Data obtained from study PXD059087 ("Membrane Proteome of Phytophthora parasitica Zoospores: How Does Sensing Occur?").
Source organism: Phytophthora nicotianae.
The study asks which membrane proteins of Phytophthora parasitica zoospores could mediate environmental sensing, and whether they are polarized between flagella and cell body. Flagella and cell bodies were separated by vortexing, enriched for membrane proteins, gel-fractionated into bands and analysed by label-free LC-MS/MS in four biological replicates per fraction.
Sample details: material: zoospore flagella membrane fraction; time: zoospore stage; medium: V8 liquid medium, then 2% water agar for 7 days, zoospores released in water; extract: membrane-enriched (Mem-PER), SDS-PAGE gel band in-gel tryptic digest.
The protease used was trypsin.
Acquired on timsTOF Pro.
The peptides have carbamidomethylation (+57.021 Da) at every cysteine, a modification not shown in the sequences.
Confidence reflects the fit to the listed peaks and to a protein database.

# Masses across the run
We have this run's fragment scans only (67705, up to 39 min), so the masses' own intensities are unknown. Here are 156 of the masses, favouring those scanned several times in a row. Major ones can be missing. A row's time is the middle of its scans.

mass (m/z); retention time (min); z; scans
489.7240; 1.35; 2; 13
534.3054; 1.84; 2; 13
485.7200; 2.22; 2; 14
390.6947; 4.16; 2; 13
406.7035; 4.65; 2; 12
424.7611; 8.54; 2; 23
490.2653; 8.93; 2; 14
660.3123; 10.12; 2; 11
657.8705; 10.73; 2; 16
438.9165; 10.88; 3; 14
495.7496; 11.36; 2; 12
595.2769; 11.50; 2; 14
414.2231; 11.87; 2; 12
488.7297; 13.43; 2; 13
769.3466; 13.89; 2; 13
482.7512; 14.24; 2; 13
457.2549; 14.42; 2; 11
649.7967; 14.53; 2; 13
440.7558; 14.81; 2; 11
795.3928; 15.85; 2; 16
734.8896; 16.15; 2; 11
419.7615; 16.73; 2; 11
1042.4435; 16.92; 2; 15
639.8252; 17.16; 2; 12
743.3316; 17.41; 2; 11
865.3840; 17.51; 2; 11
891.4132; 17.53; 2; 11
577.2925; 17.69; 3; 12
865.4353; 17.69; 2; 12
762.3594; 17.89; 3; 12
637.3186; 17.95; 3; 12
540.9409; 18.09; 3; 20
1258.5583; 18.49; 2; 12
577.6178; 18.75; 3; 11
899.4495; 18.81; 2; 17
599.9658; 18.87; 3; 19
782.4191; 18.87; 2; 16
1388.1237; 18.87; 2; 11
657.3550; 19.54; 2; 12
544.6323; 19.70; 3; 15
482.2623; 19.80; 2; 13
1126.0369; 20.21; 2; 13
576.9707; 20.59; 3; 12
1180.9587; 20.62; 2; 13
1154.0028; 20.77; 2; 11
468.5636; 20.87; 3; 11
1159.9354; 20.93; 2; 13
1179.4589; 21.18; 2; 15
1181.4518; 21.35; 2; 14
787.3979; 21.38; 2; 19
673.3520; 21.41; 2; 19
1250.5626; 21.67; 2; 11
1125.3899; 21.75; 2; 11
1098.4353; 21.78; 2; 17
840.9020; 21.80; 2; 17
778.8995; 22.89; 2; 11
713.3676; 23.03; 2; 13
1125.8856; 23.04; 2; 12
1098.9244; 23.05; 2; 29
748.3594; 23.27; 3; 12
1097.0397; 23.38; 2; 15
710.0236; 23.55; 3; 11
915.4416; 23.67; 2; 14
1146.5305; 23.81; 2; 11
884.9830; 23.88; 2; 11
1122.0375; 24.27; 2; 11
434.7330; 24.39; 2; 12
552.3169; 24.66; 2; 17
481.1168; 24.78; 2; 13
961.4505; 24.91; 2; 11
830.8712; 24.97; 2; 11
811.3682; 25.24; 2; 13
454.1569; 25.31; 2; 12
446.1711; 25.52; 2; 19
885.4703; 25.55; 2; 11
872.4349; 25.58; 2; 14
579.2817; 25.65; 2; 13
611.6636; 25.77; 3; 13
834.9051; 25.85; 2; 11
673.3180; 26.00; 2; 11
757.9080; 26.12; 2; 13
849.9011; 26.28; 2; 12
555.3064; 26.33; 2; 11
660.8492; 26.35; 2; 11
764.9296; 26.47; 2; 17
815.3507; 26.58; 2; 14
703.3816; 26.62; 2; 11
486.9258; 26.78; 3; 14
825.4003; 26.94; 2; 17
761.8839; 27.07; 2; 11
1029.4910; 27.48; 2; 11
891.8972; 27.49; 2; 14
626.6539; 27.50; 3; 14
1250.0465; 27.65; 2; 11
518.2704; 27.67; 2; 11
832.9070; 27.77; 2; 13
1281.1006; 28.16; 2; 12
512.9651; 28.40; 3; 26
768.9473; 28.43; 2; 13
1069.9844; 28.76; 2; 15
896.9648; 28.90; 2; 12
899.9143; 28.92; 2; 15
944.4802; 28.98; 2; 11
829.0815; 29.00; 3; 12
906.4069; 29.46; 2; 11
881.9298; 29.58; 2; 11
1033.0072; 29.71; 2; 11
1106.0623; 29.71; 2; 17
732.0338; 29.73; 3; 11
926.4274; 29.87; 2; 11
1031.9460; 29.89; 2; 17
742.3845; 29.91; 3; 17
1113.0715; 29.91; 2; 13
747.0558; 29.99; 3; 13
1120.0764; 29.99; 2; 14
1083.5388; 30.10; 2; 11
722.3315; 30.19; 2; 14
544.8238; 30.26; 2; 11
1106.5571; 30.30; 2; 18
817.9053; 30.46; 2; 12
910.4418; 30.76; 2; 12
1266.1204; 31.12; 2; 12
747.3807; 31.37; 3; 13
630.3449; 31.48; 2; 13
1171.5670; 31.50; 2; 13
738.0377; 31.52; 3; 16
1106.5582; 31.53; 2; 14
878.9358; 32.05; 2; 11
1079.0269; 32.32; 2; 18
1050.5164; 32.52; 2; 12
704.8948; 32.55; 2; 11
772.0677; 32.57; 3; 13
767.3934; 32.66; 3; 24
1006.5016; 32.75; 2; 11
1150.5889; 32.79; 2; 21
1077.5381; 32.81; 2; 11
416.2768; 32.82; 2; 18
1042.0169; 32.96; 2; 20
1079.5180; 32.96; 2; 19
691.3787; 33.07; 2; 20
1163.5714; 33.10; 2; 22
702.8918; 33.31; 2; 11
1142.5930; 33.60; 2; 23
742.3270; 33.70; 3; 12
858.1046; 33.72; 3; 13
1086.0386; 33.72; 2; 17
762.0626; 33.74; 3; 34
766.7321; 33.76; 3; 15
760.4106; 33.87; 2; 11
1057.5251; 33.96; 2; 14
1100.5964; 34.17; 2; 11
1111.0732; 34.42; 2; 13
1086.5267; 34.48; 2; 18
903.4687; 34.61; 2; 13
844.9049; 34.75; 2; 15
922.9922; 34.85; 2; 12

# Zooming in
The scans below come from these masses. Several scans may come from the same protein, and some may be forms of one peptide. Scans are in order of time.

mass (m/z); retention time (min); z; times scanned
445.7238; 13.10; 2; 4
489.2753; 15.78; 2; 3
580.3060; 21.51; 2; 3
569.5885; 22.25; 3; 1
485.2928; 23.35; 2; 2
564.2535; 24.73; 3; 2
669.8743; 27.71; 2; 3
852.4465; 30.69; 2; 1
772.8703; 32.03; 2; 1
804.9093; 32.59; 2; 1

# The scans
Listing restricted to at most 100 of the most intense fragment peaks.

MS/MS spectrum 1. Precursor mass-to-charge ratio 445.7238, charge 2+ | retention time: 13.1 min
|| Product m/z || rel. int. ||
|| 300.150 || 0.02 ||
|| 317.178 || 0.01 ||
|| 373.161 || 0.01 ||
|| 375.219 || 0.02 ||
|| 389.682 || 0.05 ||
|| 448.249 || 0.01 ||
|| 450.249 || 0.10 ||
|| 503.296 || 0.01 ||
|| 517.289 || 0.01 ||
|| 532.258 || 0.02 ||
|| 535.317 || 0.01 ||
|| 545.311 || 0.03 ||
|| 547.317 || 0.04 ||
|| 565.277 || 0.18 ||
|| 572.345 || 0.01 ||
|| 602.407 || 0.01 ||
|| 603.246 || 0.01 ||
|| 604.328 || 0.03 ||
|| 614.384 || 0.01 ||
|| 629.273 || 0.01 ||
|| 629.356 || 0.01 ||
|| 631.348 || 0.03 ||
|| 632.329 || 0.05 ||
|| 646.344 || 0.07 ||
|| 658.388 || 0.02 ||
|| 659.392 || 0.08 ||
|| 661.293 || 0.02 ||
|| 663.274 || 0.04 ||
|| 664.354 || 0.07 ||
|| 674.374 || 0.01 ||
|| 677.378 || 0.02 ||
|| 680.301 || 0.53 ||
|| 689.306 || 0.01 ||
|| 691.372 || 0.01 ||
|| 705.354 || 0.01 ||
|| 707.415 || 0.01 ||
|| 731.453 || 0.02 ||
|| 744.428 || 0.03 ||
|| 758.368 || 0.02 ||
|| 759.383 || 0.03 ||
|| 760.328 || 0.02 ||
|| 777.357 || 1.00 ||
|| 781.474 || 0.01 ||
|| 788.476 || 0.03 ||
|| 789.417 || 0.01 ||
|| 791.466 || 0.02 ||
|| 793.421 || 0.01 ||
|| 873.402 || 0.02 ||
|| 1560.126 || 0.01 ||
Ions assigned:
450.249 → y3
565.277 → y4
680.301 → y5
777.357 → y6
663.274 → y5-NH3
760.328 → y6-NH3
Rank 1: IPDDFQR (fairly confident)

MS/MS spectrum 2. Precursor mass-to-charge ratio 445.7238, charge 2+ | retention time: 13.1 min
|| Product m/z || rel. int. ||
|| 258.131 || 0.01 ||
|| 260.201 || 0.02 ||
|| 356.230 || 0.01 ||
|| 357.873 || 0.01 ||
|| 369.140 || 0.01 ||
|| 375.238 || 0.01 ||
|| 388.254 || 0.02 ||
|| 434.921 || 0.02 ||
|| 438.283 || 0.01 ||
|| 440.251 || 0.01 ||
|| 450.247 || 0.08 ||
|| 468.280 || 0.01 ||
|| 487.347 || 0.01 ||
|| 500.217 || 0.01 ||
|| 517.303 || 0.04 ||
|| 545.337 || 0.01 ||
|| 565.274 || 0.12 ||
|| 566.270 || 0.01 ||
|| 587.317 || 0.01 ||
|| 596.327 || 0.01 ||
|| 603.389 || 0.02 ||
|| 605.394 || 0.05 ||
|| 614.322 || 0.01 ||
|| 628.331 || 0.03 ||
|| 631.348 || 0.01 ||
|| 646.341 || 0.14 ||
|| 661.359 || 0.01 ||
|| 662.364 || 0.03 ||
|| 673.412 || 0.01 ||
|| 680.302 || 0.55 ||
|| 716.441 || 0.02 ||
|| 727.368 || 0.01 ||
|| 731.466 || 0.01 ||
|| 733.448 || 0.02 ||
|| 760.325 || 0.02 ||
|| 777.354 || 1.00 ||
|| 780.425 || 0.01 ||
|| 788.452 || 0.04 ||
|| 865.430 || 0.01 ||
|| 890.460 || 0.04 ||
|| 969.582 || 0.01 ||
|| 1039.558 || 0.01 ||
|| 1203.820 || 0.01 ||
The same precursor as scan 1 and at about the same time. The peaks in common include scan 1's y3, y4, y5 and y6.
Ions assigned:
450.247 → y3
565.274 → y4
680.302 → y5
777.354 → y6
760.325 → y6-NH3
Rank 1: IPDDFQR (confident)

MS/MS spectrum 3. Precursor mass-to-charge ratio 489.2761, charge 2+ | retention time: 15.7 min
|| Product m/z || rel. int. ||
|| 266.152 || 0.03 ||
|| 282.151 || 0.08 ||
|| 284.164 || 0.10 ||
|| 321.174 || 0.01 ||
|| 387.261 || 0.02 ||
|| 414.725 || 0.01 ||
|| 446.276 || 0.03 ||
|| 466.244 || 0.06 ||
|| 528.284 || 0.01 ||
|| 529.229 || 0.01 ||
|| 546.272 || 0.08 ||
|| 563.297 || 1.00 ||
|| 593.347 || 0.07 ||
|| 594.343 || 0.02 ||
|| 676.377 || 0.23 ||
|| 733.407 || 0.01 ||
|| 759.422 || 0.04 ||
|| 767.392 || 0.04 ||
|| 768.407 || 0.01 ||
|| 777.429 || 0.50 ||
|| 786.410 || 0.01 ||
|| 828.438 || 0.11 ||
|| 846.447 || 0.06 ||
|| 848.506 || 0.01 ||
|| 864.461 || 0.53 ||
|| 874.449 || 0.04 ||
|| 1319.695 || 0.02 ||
Ions assigned:
466.244 → y3
563.297 → y4
282.151 → y4 2+
676.377 → y5
777.429 → y6
864.461 → y7
546.272 → y4-NH3
759.422 → y6-H2O
846.447 → y7-H2O
284.164 → b3-H2O
786.410 → b7-NH3
Rank 1: LSTLPQYR (confident)

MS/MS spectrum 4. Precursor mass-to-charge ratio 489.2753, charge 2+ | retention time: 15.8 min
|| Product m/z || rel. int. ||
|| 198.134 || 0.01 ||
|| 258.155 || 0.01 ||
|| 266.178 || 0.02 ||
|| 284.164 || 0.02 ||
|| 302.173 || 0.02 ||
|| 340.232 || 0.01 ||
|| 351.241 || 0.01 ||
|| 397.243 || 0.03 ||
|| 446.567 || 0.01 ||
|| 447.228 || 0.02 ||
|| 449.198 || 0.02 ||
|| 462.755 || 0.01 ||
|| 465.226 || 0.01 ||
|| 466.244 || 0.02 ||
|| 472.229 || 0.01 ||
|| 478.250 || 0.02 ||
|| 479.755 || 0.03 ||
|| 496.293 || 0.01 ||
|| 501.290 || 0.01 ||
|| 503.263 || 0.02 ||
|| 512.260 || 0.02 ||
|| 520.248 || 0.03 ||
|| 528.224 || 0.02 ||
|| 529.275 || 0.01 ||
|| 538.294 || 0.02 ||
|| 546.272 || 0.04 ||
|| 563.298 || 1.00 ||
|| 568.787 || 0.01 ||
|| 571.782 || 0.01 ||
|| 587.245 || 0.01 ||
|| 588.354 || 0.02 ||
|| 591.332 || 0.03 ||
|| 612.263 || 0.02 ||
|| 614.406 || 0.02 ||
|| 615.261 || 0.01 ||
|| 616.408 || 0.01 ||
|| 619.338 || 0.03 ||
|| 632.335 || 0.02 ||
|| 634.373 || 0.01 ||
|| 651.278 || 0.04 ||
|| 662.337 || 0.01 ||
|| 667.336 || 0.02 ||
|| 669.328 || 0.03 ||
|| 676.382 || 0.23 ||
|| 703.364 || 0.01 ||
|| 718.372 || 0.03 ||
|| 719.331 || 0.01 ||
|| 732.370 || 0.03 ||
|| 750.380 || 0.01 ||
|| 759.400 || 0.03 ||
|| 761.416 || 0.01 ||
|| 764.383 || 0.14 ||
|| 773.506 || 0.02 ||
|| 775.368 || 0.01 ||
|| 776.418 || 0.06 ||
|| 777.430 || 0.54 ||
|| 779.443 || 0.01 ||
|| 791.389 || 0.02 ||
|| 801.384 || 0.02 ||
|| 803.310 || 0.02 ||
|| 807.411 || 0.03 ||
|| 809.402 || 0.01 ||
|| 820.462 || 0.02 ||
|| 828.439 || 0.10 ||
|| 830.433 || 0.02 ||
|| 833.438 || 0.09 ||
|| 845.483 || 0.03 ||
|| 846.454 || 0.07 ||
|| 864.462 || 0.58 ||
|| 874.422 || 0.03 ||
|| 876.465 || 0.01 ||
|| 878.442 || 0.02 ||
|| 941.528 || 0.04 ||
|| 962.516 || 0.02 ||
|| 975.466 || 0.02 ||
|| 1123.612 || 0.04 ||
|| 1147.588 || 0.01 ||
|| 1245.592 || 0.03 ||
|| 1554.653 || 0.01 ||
Same precursor as scan 3 and at about the same time. Recurring here: scan 3's y3, y4, y5, y6 and y7.
Ions assigned:
466.244 → y3
563.298 → y4
676.382 → y5
777.430 → y6
864.462 → y7
302.173 → b3
546.272 → y4-NH3
846.454 → y7-H2O
284.164 → b3-H2O
397.243 → b4-H2O
Rank 1: LSTLPQYR (confident)

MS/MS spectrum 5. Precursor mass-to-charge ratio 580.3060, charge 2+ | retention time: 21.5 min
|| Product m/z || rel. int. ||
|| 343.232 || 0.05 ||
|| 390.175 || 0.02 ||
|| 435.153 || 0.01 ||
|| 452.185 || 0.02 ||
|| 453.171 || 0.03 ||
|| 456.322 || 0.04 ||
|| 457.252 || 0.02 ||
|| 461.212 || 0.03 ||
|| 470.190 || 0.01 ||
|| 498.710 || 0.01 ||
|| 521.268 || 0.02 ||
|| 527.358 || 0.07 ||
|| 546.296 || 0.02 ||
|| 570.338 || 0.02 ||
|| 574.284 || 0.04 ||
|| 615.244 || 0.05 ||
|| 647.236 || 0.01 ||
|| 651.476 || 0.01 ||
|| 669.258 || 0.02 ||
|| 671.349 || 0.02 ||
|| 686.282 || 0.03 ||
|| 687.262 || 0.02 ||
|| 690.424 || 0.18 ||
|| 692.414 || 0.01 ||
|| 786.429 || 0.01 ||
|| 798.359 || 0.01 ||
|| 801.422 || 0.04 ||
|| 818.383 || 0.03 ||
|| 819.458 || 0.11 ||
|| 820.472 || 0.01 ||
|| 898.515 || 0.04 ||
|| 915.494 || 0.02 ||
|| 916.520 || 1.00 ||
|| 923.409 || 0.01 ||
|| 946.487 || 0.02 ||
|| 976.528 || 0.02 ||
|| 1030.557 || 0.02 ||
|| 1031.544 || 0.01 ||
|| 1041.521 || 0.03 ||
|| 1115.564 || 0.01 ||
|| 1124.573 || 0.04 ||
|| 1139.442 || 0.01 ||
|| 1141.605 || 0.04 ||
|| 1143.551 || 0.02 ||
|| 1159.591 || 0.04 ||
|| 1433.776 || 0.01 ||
Ions assigned:
343.232 → y3
456.322 → y4
527.358 → y5
690.424 → y6
819.458 → y7
916.520 → y8
1030.557 → y9
470.190 → b4
898.515 → y8-H2O
452.185 → b4-H2O
615.244 → b5-H2O
686.282 → b6-H2O
687.262 → b6-NH3
Rank 1: ENPEYALPVK (confident)

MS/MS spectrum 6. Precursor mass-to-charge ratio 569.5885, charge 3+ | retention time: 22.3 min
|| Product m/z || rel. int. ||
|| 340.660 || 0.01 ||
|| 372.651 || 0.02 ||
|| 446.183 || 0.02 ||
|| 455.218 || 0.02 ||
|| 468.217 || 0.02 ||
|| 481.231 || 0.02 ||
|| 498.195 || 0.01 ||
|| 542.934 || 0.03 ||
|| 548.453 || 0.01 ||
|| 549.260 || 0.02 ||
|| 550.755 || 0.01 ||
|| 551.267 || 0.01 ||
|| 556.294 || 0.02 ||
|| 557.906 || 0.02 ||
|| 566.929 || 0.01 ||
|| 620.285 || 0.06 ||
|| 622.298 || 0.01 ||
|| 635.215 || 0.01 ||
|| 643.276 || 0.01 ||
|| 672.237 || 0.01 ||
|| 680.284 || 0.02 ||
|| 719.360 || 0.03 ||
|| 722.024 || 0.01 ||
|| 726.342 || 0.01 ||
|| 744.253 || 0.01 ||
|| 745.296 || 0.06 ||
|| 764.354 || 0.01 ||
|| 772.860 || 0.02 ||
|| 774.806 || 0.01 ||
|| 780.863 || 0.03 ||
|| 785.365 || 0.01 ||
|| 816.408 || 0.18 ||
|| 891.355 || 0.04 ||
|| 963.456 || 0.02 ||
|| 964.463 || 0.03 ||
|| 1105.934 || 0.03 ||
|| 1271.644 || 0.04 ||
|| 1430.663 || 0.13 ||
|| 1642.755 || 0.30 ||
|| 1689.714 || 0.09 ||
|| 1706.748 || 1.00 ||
Ions assigned:
620.285 → y5
719.360 → y6
816.408 → y7
963.456 → y8
1430.663 → y12
372.651 → b6 2+
891.355 → b7
446.183 → b7 2+
680.284 → b6-CH4SO
1706.748 → p
Rank 1: M(ox)ECAVHFPVCEVGR (fairly confident)

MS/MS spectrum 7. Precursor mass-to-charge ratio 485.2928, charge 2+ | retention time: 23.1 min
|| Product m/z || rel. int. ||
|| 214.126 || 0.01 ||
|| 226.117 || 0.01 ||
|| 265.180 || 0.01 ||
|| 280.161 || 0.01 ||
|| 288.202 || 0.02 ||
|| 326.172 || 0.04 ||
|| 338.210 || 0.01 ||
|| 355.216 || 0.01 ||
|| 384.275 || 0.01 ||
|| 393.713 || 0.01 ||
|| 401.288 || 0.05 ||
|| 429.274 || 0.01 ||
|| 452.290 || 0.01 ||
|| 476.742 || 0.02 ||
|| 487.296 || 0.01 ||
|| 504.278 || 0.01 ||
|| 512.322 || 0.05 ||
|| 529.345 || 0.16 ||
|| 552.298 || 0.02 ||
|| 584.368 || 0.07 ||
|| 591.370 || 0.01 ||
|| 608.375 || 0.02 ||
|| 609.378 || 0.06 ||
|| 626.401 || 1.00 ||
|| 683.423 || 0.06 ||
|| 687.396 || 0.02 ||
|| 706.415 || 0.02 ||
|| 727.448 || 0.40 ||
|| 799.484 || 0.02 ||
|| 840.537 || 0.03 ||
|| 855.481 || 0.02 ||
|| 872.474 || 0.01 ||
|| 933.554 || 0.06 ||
Ions assigned:
288.202 → y2
401.288 → y3
529.345 → y4
265.180 → y4 2+
626.401 → y5
727.448 → y6
840.537 → y7
512.322 → y4-NH3
609.378 → y5-NH3
355.216 → y6-H2O 2+
326.172 → b3-H2O
226.117 → internal-PQ
452.290 → internal-PQLI
Rank 1: ELTPQLIR (confident)

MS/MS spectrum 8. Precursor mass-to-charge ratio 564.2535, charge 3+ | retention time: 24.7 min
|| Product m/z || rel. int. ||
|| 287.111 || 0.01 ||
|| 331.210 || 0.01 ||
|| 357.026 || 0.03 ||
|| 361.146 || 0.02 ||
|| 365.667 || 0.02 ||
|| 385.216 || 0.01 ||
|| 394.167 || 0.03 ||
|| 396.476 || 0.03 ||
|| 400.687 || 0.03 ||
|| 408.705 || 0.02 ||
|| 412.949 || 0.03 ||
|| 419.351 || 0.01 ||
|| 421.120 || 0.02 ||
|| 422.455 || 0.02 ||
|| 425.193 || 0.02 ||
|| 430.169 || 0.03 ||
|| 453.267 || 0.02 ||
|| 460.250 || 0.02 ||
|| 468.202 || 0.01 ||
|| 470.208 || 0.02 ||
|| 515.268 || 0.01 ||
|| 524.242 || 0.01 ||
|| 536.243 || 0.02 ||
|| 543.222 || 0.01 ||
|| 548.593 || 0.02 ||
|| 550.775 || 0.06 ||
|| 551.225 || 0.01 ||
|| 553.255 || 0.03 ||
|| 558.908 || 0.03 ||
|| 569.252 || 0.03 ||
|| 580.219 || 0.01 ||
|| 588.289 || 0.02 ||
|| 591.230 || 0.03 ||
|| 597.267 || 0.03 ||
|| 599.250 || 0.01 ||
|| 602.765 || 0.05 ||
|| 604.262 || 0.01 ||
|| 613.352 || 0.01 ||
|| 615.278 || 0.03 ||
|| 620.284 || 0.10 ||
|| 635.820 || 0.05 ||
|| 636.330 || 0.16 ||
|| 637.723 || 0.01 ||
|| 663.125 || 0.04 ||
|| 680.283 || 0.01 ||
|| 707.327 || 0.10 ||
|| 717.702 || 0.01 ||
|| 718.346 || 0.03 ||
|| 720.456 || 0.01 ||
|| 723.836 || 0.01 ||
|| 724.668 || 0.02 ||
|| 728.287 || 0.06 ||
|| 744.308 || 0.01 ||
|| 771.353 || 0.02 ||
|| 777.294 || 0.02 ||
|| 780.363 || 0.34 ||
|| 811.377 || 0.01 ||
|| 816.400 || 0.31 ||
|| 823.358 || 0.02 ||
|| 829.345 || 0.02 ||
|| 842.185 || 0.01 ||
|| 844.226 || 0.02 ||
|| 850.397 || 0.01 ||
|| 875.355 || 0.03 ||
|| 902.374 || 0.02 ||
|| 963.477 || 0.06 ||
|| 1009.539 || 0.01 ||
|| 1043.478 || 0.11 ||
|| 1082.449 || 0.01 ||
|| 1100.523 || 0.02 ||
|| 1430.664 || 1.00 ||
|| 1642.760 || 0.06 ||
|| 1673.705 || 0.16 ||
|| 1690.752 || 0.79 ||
Relative to scan 6, this peptide measures about 16.00 Da lighter. The peaks in common include scan 6's y5, y7, y8 and y12. Moved by the same mass: that scan's b7 to 875.355.
Ions assigned:
331.210 → y3
460.250 → y4
620.284 → y5
816.400 → y7
408.705 → y7 2+
963.477 → y8
1100.523 → y9
550.775 → y9 2+
635.820 → y11 2+
1430.664 → y12
780.363 → y13 2+
421.120 → b3
591.230 → b5
728.287 → b6
875.355 → b7
536.243 → b9 2+
707.327 → y12-NH3 2+
771.353 → y13-H2O 2+
1690.752 → p
468.202 → internal-CAVH
Rank 1: MECAVHFPVCEVGR (confident)

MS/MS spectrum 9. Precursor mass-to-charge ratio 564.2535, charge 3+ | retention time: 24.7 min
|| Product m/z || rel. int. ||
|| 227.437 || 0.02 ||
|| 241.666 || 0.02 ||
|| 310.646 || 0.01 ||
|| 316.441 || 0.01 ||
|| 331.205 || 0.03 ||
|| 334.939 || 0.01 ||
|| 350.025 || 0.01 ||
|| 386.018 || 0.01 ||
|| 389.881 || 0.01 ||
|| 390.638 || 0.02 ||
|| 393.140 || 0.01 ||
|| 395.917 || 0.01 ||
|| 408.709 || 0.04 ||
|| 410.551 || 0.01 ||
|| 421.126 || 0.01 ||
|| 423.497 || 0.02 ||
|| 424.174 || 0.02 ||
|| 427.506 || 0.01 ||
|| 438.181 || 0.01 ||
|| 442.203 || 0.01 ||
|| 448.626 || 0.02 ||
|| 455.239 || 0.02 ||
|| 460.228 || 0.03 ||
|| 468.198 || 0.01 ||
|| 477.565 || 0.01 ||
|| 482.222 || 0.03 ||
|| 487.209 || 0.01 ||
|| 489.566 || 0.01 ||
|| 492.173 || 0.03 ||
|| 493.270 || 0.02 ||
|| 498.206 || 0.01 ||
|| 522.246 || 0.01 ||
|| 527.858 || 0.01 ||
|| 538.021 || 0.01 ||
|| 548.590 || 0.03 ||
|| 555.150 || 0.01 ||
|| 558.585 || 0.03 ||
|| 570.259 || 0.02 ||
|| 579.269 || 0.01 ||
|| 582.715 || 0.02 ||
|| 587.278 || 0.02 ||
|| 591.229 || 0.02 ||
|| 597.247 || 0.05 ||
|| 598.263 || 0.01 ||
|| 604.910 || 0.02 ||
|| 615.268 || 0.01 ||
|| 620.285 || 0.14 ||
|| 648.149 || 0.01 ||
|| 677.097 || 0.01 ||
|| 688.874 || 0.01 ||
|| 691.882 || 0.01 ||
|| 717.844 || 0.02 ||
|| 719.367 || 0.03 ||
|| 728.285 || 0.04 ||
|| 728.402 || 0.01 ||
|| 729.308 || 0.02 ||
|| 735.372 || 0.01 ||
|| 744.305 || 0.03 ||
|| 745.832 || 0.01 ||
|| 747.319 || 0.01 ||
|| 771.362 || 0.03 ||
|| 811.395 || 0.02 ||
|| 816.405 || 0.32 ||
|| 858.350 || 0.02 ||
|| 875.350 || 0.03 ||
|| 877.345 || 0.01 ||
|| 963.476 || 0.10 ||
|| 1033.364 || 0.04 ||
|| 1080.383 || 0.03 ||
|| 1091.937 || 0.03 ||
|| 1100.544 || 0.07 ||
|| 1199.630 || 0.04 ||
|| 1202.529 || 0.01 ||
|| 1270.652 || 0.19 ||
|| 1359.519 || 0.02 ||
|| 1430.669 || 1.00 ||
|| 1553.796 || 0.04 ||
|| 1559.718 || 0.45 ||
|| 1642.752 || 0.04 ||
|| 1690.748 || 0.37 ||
The same precursor as scan 8 and at about the same time. Shared peaks include scan 8's b7, y3, y5, y7, y7 2+, y8, y9 and y12.
Ions assigned:
331.205 → y3
620.285 → y5
310.646 → y5 2+
816.405 → y7
408.709 → y7 2+
963.476 → y8
1100.544 → y9
1270.652 → y11
1430.669 → y12
477.565 → y12 3+
1559.718 → y13
421.126 → b3
591.229 → b5
728.285 → b6
875.350 → b7
438.181 → b7 2+
771.362 → y13-H2O 2+
558.585 → p-NH3 3+
1690.748 → p
455.239 → internal-AVHF
Rank 1: MECAVHFPVCEVGR (confident)

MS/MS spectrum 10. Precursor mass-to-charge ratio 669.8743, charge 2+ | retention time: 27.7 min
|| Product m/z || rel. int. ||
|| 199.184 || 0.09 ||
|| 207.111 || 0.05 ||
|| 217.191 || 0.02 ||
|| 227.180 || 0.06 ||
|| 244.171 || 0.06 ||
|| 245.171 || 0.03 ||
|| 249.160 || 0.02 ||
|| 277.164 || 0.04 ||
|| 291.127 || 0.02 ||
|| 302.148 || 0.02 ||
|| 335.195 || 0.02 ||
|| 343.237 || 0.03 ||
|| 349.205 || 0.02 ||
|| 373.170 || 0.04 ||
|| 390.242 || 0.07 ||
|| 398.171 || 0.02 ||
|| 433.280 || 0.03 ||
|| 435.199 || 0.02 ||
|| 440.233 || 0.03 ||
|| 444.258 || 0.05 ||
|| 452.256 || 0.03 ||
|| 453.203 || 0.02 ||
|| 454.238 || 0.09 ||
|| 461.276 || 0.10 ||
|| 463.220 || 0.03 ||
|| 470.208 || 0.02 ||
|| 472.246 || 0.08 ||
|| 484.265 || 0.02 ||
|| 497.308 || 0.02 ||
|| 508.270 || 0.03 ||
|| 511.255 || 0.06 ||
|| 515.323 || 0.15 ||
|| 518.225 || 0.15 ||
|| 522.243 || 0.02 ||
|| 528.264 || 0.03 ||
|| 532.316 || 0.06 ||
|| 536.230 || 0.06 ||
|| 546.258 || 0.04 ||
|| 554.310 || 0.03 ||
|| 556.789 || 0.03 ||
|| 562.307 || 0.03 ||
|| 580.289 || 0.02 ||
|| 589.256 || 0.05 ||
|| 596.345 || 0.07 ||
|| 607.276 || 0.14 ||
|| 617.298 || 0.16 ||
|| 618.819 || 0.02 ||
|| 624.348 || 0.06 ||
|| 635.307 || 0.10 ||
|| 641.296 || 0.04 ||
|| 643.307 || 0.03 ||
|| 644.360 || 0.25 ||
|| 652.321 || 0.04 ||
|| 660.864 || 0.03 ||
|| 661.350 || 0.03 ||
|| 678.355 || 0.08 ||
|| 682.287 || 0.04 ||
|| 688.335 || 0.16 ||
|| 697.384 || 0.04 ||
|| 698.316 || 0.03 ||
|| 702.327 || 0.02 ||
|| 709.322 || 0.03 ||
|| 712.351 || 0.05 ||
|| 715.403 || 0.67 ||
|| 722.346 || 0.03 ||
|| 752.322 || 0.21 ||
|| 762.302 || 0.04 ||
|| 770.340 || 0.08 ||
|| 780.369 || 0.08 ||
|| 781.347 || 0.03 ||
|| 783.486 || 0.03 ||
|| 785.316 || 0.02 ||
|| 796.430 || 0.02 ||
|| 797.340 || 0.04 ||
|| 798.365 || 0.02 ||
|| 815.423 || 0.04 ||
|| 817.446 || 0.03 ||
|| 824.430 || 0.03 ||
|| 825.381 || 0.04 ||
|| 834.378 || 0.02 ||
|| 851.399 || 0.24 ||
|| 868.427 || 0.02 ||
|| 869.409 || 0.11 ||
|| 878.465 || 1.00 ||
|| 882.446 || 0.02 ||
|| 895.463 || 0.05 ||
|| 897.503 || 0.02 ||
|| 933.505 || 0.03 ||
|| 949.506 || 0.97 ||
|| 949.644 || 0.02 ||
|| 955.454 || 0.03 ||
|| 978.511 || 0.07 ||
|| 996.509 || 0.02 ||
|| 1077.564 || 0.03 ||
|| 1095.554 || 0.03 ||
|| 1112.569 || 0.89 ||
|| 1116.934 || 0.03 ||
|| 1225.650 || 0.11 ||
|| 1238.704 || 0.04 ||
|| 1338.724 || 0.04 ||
Ions assigned:
244.171 → y2
343.237 → y3
515.323 → y5
644.360 → y6
715.403 → y7
878.465 → y8
949.506 → y9
1112.569 → y10
556.789 → y10 2+
1225.650 → y11
227.180 → b2
390.242 → b3
461.276 → b4
624.348 → b5
824.430 → b7
895.463 → b8
996.509 → b9
497.308 → y5-H2O
697.384 → y7-H2O
349.205 → y7-H2O 2+
1095.554 → y10-NH3
978.511 → b9-H2O
1077.564 → b10-H2O
199.184 → a2
596.345 → a5
796.430 → a7
660.864 → p-H2O 2+
398.171 → internal-YAY
511.255 → internal-LYAY
Rank 1: LLYAYAEATVPK (confident)

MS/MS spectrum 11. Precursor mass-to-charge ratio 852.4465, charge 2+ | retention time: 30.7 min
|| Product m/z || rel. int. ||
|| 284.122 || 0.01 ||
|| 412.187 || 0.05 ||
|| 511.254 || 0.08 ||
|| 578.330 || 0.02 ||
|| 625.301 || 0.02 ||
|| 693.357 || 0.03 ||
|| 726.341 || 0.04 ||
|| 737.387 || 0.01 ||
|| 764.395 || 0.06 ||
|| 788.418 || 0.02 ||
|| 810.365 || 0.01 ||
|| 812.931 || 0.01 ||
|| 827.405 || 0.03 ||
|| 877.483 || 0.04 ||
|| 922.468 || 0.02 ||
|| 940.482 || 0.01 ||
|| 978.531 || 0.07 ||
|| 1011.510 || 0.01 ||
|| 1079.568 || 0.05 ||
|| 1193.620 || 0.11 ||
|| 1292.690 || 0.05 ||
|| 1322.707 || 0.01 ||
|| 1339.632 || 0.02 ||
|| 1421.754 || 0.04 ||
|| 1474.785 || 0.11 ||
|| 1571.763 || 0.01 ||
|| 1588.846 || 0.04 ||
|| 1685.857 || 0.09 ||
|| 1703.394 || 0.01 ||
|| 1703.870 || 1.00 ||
Ions assigned:
578.330 → y5
693.357 → y6
764.395 → y7
877.483 → y8
978.531 → y9
1079.568 → y10
1193.620 → y11
1292.690 → y12
1588.846 → y15
284.122 → b3
412.187 → b4
511.254 → b5
625.301 → b6
726.341 → b7
827.405 → b8
940.482 → b9
1011.510 → b10
1339.632 → b13
737.387 → y14-H2O 2+
810.365 → b8-NH3
922.468 → b9-H2O
1703.870 → p
Rank 1: DPAQVNTTLADNVFAK (fairly confident)

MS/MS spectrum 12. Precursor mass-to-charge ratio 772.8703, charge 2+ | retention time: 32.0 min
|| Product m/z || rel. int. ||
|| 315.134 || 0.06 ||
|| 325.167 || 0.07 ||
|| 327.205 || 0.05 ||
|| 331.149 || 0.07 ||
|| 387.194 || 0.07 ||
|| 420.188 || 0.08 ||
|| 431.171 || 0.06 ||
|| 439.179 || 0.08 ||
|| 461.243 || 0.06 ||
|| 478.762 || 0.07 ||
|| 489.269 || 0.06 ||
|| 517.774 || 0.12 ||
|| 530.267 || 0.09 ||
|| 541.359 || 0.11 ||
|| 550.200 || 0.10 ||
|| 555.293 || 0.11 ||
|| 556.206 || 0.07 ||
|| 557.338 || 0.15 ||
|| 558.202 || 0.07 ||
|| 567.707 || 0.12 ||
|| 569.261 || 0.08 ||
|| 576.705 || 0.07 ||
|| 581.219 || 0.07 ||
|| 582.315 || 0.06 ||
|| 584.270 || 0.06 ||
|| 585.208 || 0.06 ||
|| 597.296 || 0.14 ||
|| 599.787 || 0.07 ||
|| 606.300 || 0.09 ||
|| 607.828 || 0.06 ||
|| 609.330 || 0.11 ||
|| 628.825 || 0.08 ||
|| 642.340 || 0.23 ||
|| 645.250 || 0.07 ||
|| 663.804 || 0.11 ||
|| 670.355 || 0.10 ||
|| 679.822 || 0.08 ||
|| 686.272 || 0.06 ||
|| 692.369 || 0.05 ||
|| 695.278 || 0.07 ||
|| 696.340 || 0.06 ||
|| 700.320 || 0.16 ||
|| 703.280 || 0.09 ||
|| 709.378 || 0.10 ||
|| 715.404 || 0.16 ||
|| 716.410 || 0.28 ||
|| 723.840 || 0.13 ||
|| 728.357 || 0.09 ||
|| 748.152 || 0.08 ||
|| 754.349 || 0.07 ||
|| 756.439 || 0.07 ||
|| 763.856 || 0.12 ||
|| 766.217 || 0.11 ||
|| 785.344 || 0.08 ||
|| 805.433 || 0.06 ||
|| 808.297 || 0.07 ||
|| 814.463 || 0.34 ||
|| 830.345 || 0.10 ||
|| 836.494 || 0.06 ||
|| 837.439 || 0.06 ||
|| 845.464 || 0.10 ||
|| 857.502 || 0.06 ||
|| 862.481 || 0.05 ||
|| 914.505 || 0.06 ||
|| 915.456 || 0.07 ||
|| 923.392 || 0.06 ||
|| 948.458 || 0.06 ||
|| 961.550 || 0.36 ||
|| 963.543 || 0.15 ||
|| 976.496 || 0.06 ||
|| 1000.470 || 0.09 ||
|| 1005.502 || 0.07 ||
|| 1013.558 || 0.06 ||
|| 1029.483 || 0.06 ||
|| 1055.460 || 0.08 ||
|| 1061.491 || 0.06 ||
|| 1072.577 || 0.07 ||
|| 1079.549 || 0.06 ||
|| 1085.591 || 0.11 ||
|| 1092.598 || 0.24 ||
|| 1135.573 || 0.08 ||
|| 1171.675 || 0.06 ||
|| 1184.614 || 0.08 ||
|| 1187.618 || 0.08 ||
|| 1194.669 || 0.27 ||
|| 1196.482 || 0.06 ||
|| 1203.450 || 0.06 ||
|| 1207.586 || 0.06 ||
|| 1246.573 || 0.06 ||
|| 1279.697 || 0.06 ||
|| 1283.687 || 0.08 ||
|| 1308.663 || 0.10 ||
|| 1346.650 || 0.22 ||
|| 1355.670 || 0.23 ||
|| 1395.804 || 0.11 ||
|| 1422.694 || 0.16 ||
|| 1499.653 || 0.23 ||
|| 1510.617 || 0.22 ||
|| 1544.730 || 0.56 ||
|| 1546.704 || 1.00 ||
Ions assigned:
557.338 → y5
715.404 → y7
814.463 → y8
961.550 → y9
1092.598 → y10
830.345 → b7
763.856 → p-H2O 2+
Rank 1: DSSYMFVTGPDVVK (leaning)

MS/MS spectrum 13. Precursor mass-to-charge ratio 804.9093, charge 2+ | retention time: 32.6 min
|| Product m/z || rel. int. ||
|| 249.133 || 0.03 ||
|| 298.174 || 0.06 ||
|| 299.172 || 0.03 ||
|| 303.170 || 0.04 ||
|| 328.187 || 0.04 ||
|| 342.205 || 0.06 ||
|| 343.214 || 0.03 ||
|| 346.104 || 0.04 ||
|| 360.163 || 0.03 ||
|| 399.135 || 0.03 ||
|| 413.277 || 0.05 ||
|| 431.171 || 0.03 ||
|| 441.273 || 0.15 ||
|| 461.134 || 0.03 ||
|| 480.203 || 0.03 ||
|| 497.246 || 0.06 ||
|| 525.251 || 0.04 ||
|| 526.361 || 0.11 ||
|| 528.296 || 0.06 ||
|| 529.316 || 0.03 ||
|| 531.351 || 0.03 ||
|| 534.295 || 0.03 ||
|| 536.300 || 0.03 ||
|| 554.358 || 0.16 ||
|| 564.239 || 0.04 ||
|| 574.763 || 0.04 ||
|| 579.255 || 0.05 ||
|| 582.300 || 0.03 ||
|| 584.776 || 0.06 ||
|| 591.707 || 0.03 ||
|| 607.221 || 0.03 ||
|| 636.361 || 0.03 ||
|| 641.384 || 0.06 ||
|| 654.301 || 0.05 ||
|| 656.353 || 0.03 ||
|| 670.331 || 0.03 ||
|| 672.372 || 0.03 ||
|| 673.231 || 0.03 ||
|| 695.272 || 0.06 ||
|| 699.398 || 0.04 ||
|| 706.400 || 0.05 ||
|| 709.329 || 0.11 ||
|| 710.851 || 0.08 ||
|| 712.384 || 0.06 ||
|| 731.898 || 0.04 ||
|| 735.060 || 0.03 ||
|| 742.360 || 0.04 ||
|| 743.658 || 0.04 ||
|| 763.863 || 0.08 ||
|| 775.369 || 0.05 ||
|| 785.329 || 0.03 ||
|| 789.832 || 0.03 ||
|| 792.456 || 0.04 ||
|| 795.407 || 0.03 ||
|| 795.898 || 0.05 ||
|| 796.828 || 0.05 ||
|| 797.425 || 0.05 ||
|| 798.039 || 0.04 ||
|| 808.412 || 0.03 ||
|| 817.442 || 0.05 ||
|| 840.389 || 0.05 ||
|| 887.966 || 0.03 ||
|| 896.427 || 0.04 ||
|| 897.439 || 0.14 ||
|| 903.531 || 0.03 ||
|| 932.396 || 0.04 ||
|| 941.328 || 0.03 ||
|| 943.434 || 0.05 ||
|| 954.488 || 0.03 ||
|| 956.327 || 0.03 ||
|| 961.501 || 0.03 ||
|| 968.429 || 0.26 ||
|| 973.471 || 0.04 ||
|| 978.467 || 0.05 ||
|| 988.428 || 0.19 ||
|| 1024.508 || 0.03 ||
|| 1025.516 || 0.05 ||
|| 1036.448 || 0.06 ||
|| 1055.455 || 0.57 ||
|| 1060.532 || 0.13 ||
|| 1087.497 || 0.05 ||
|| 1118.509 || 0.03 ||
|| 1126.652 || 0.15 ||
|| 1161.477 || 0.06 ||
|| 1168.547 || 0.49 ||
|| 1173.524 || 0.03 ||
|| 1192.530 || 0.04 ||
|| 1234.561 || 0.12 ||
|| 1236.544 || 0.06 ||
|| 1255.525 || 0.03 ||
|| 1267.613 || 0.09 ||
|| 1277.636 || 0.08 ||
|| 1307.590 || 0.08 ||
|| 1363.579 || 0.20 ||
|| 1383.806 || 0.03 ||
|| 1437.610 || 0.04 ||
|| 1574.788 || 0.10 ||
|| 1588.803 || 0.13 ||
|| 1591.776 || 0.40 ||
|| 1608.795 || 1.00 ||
Ions assigned:
709.329 → y6
968.429 → y8
1055.455 → y9
1168.547 → y10
584.776 → y10 2+
1267.613 → y11
342.205 → b3
441.273 → b4
554.358 → b5
641.384 → b6
413.277 → a4
526.361 → a5
795.898 → p-H2O 2+
328.187 → internal-DLV
Rank 1: IDLVLSCVDNYAAR (fairly confident)

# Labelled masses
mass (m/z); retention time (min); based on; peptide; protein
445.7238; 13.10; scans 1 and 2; IPDDFQR; Heme haloperoxidase family profile domain-containing protein (W2H7Y9)
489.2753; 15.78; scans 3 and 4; LSTLPQYR; NIPA protein 2 (W2LER9)
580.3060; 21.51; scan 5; ENPEYALPVK; Heme haloperoxidase family profile domain-containing protein (W2H7Y9)
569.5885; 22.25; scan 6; M(ox)ECAVHFPVCEVGR; NIPA protein 2 (W2LER9)
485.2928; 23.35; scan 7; ELTPQLIR; Heme haloperoxidase family profile domain-containing protein (W2H7Y9)
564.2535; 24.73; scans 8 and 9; MECAVHFPVCEVGR; NIPA protein 2 (W2LER9)
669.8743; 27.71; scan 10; LLYAYAEATVPK; Propionyl-CoA carboxylase beta chain, mitochondrial (W2IK26)
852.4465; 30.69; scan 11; DPAQVNTTLADNVFAK; Heme haloperoxidase family profile domain-containing protein (W2H7Y9)
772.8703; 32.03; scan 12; DSSYMFVTGPDVVK (uncertain); Propionyl-CoA carboxylase beta chain, mitochondrial (W2IK26), if the peptide is right
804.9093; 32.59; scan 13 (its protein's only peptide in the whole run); IDLVLSCVDNYAAR; Ubiquitin-like modifier-activating enzyme 5 (W2M148) (rests on one peptide)

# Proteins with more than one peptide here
- Scans 1, 2, 5, 7 and 11: 4 peptides of Heme haloperoxidase family profile domain-containing protein (L915_05112, W2H7Y9). These scans cover residues 73-80, 132-147, 172-181 and 219-225 of its 252 residues.
- Scans 3, 4, 6, 8 and 9: 2 peptides of NIPA protein 2 (AM587_10015844, W2LER9). These scans cover residues 73-80 and 110-123 of its 573 residues.